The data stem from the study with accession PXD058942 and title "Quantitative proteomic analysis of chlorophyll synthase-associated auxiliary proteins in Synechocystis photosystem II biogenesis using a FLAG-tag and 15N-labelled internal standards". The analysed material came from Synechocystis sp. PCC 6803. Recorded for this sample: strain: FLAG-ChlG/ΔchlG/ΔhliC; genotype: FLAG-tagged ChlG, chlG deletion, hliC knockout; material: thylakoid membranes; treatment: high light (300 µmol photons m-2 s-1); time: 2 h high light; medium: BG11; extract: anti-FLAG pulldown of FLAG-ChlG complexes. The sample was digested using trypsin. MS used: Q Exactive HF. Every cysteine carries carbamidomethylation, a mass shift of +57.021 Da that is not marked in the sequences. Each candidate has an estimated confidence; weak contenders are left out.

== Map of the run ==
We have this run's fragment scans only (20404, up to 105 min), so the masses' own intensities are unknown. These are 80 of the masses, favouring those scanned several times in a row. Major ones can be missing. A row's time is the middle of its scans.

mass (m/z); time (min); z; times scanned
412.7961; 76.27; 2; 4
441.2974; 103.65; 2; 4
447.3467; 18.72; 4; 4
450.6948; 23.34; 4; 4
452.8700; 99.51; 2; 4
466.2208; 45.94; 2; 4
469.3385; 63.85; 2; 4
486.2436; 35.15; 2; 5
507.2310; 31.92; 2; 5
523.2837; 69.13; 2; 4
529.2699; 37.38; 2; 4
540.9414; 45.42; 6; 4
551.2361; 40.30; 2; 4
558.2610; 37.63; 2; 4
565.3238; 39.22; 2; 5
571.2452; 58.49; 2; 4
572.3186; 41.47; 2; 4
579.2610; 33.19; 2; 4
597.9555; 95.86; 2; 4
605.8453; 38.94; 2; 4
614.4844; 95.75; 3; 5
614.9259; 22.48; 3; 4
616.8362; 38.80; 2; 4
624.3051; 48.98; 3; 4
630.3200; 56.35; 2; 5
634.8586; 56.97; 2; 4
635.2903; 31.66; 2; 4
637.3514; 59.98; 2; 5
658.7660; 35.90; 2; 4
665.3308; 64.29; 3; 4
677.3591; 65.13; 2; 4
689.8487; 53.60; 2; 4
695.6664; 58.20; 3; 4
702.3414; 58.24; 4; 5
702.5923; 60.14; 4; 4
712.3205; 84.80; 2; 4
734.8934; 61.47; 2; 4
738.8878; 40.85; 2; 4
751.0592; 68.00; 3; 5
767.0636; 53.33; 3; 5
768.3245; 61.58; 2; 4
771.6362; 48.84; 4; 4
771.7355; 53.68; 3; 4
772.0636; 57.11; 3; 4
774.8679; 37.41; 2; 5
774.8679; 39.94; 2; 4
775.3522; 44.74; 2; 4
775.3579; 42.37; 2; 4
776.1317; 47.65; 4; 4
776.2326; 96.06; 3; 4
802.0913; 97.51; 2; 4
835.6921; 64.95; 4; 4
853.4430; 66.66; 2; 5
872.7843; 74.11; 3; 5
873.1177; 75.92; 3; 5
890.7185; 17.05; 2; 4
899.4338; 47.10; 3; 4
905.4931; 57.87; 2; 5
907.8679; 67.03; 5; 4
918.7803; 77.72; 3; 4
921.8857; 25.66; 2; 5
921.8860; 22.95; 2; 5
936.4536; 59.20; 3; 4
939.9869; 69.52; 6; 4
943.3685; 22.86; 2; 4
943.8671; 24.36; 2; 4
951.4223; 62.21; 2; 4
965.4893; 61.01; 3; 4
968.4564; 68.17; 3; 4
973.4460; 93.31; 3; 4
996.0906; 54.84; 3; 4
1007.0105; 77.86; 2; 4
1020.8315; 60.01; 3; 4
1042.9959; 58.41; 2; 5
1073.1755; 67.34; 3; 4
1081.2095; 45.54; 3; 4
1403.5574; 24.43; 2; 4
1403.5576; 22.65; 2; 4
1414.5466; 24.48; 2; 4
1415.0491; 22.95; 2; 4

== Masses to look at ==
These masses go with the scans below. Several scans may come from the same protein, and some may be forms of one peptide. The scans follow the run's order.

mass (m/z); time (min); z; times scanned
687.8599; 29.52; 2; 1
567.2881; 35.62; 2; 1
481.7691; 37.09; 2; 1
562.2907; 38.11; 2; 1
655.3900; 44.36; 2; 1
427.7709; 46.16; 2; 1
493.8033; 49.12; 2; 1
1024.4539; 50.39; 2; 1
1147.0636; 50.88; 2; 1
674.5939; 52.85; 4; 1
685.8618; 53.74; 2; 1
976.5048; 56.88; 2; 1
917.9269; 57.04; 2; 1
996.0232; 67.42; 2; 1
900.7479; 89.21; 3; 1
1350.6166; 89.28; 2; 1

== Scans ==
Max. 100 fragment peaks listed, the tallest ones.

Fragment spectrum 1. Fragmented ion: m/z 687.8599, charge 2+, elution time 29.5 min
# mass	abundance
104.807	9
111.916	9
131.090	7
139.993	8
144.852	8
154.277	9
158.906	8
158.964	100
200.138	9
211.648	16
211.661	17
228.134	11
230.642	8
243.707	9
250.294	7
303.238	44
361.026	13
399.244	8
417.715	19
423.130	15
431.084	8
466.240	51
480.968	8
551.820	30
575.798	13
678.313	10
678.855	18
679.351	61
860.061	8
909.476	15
Leading candidate: QVVVDRPDYAGR
Chance of being right: 0.85
Other candidates: n/a
Matched peaks:
679.351: precursor-NH3++
466.240: y4
417.715: y7++
678.855: precursor-H2O++
909.476: b8
228.134: b2
200.138: a2

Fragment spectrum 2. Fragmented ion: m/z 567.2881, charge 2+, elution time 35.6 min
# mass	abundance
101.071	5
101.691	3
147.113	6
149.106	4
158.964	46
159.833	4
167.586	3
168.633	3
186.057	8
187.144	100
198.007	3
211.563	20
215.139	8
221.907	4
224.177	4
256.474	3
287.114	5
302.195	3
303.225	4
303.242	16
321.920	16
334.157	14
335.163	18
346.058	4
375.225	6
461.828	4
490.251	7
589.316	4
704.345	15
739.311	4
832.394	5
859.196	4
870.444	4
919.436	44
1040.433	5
Leading candidate: TLSQDVDLDK
Chance of being right: 0.99
Other candidates: n/a
Matched peaks:
187.144: a2
919.436: y8
704.345: y6
215.139: b2
490.251: y4
147.113: y1
375.225: y3
101.071: imm(Q)
589.316: y5

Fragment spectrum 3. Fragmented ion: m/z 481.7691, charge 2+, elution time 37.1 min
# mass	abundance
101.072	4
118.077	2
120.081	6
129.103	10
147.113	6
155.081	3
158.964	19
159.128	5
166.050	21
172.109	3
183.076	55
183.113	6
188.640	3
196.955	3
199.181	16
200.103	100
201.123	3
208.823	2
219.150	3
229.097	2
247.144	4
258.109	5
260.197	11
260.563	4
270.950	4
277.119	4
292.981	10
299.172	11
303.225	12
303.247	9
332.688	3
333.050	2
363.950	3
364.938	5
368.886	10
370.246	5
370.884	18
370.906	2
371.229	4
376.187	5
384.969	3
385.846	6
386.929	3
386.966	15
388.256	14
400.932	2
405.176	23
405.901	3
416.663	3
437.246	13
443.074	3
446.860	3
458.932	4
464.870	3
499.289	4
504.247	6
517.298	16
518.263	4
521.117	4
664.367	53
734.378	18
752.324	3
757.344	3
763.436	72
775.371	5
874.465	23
Leading candidate: AQVFEQLK
Chance of being right: 0.99
Other candidates: n/a
Matched peaks:
200.103: b2
763.436: y6
183.076: b2-NH3
664.367: y5
405.176: int. FEQ
874.465: y7-NH3
517.298: y4
388.256: y3
437.246: y7-H2O++
299.172: b3
260.197: y2
129.103: y1-H2O
120.081: imm(F)
504.247: int. QVFE
147.113: y1
258.109: int. EQ
370.246: y3-H2O
376.187: int. VFE
247.144: int. VF
101.072: imm(Q)
499.289: y4-H2O
518.263: int. FEQL
371.229: y3-NH3
277.119: int. FE
172.109: a2
219.150: int. VF-CO
332.688: y5++

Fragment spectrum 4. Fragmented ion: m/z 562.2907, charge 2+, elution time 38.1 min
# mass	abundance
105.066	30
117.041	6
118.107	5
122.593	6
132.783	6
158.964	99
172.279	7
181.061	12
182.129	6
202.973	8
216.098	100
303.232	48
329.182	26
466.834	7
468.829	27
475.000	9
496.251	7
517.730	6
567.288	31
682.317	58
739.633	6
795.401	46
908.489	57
Leading candidate: SQLIDATYGR
Chance of being right: 0.99
Other candidates: n/a
Matched peaks:
216.098: b2
682.317: y6
908.489: y8
795.401: y7
567.288: y5
329.182: b3
496.251: y4

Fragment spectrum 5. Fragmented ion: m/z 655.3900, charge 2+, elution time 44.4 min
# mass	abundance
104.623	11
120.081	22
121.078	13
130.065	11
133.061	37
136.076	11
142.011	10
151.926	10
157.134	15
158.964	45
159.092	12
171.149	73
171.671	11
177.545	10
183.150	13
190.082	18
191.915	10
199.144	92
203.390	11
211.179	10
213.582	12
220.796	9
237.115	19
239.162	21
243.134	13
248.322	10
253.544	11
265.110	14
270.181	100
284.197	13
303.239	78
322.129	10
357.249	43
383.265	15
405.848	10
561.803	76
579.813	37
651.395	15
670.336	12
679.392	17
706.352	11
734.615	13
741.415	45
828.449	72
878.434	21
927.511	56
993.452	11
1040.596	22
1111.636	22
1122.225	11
Leading candidate: VVAIVSPESAPIK
Chance of being right: 0.99
Other candidates: n/a
Matched peaks:
270.181: b3
199.144: b2
171.149: a2
828.449: y8
927.511: y9
741.415: y7
357.249: y3
1111.636: y11
1040.596: y10
383.265: b4
284.197: int. VAI

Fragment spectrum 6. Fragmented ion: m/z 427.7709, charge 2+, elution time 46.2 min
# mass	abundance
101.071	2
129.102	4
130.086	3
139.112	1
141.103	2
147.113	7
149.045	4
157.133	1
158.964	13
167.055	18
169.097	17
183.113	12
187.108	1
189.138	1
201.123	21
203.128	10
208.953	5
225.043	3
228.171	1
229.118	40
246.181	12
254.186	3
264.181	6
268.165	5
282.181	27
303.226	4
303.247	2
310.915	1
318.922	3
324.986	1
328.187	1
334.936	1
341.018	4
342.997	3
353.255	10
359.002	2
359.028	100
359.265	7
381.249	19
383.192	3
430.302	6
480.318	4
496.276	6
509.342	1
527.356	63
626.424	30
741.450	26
Leading candidate: LDVPAIVK
Chance of being right: 0.99
Other candidates: n/a
Matched peaks:
527.356: y5
229.118: b2
626.424: y6
282.181: int. PAI
741.450: y7
201.123: a2
381.249: int. VPAI
169.097: int. PA
246.181: y2
359.265: y3
147.113: y1
496.276: b5
264.181: y5++
430.302: y4
268.165: int. VPA
129.102: y1-H2O
130.086: y1-NH3
383.192: int. DVPA
141.103: int. PA-CO
328.187: b3
228.171: y2-H2O

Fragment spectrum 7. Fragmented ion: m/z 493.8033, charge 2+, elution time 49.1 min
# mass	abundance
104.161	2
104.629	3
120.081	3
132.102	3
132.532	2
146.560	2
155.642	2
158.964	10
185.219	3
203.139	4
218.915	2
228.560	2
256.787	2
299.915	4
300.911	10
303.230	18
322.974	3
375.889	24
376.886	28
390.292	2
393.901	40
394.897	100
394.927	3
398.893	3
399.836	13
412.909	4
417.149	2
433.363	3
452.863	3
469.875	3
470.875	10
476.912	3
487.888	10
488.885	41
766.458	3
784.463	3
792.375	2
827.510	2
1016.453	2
Leading candidate: RVGLSLGTAL
Chance of being right: 0.60
Other candidates: n/a
Matched peaks:
203.139: y2
766.458: b8-H2O
784.463: b8
132.102: y1

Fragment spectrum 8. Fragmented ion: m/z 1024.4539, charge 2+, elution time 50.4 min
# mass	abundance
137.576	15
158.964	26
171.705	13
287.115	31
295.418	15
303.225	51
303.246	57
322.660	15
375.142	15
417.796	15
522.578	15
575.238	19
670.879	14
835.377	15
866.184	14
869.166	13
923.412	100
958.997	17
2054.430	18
Leading candidate: unassigned

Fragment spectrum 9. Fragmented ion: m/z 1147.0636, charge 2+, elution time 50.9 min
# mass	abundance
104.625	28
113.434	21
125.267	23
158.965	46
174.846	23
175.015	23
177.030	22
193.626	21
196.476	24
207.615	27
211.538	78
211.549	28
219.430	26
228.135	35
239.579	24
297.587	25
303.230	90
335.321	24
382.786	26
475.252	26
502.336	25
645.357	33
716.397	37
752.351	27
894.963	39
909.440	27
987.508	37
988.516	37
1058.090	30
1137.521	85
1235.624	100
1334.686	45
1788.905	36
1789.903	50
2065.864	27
Leading candidate: VQM[Oxidation]EPQTQVTFGDVAGIEQAK selected as M+1
Chance of being right: 0.90
Other candidates: n/a
Matched peaks:
1235.624: y12
1789.903: y17 iso1
1334.686: y13
894.963: y17++
988.516: y10 iso1
987.508: y10
716.397: y7
1788.905: y17
228.135: b2
645.357: y6
475.252: y4

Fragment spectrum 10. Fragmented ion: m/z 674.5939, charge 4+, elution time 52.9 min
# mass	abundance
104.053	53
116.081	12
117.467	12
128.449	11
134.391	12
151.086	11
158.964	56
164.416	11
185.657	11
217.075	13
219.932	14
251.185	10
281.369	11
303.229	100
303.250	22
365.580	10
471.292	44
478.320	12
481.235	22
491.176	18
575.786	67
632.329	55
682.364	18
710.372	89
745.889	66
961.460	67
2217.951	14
Leading candidate: TLVAYHEAGHALVGALMPDYDPVQK
Chance of being right: 0.90
Other candidates: n/a
Matched peaks:
710.372: b14++
575.786: b11++
961.460: y8
745.889: b15++
632.329: b12++
104.053: imm(M)
471.292: y4
481.235: y8++
491.176: int. PDYD

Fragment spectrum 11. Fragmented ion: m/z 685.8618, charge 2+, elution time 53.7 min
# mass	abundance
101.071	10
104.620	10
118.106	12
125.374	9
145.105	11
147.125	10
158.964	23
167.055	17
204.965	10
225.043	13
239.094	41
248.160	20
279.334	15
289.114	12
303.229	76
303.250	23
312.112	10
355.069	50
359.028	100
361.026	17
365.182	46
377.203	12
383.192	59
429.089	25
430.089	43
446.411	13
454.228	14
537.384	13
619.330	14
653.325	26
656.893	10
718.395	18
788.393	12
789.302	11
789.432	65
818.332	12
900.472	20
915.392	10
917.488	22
Leading candidate: [Gln->pyro-Glu]-QLTGAQAVELETK
Chance of being right: 0.99
Other candidates: n/a
Matched peaks:
789.432: y7
383.192: b4
365.182: b4-H2O
653.325: b7
917.488: y8
900.472: y8-NH3
248.160: y2
718.395: y6
619.330: y5
454.228: b5
377.203: y3
101.071: imm(Q)

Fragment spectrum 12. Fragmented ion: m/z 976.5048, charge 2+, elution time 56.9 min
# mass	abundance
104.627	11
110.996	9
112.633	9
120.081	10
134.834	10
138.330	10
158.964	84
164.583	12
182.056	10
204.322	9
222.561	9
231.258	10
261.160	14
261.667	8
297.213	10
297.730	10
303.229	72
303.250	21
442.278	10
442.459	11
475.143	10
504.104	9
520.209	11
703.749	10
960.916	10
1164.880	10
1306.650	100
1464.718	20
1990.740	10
Leading candidate: FLVQSAPTNNGFFSPAVR
Chance of being right: 0.60
Other candidates: n/a
Matched peaks:
1306.650: y12
1464.718: y14
261.160: b2
442.278: y4
120.081: imm(F)

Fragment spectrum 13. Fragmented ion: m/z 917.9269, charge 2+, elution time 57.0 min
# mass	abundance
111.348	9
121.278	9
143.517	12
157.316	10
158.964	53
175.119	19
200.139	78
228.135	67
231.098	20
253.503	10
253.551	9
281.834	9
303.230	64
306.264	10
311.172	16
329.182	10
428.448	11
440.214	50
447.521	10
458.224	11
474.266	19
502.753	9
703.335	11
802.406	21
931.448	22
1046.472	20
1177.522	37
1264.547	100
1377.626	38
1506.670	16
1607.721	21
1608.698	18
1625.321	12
Leading candidate: NLTEISMDEVNDAIDR
Chance of being right: 0.99
Other candidates: n/a
Matched peaks:
1264.547: y11
200.139: a2
228.135: b2
440.214: b4-H2O
1377.626: y12
1177.522: y10
931.448: y8
802.406: y7
1607.721: y14
231.098: int. TE
1046.472: y9
175.119: y1
474.266: y4
311.172: b3-H2O
1506.670: y13
703.335: y6
458.224: b4
329.182: b3

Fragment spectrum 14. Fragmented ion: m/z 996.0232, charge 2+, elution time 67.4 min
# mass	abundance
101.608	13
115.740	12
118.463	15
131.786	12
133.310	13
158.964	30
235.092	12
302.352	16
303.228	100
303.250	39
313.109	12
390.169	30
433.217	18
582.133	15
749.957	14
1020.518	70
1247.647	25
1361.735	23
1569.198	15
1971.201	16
Leading candidate: M[Oxidation]EIQLINIGFGNIVSGNR
Chance of being right: 0.60
Other candidates: n/a
Matched peaks:
1020.518: y10
390.169: b3
1247.647: y12
433.217: y4

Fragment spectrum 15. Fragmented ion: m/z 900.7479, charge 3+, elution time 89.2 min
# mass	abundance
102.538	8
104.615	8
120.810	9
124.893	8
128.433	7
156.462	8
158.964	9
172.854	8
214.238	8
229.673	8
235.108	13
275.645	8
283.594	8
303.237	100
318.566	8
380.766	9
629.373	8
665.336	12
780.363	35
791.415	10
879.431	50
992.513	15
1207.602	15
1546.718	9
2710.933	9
Leading candidate: DFSDETAAAIDEEVSQLVDQAYQR
Chance of being right: 0.60
Other candidates: n/a
Matched peaks:
879.431: y7
780.363: y6
1207.602: y10
992.513: y8
235.108: a2
665.336: y5

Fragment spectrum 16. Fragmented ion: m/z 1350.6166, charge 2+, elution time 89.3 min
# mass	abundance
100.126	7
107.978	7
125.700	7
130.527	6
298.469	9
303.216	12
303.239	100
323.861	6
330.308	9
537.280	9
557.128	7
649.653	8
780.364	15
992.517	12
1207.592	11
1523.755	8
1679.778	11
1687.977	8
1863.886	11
Leading candidate: DFSDETAAAIDEEVSQLVDQAYQR
Chance of being right: 0.90
Other candidates: n/a
Matched peaks:
780.364: y6
992.517: y8
1863.886: y16
1207.592: y10
1679.778: y14
537.280: y4

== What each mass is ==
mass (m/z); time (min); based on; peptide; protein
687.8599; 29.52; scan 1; QVVVDRPDYAGR; ftsH3
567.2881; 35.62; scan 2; TLSQDVDLDK; ftsH3
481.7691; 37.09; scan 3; AQVFEQLK; rpsP
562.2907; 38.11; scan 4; SQLIDATYGR; ssl2874
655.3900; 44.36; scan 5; VVAIVSPESAPIK; ssl2874
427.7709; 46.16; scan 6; LDVPAIVK; rpsP
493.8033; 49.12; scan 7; RVGLSLGTAL (uncertain); atpH, if the peptide is right
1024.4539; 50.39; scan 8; no label; -
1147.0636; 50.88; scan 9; VQM[Oxidation]EPQTQVTFGDVAGIEQAK selected as M+1; ftsH3
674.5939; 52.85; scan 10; TLVAYHEAGHALVGALMPDYDPVQK; ftsH3
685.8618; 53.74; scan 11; [Gln->pyro-Glu]-QLTGAQAVELETK; atpH
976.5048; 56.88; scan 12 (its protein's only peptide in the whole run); FLVQSAPTNNGFFSPAVR (uncertain); frpC, if the peptide is right (rests on one peptide)
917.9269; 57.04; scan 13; NLTEISMDEVNDAIDR; ftsH3
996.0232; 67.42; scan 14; M[Oxidation]EIQLINIGFGNIVSGNR (uncertain); ssl2874, if the peptide is right
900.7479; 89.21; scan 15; DFSDETAAAIDEEVSQLVDQAYQR (uncertain); ftsH3, if the peptide is right
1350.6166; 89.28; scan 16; DFSDETAAAIDEEVSQLVDQAYQR; ftsH3

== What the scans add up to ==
- Scans 1, 2, 9, 10, 13 and 16: 6 peptides of ATP-dependent zinc metalloprotease FtsH 3 (ftsH3, P72991). These scans cover residues 150-170, 325-336, 348-357, 385-400, 418-442 and 548-571 of its 616 residues. Scan 15 may belong here too.
- Scans 3 and 6: 2 peptides of Small ribosomal subunit protein bS16 (rpsP, P74410). These scans cover residues 48-55 and 74-81 of its 82 residues.
- Scans 4 and 5: 2 peptides of Putative regulatory protein ssl2874 (ssl2874, P74607). These scans cover residues 19-31 and 41-50 of its 89 residues. Scan 14 may belong here too.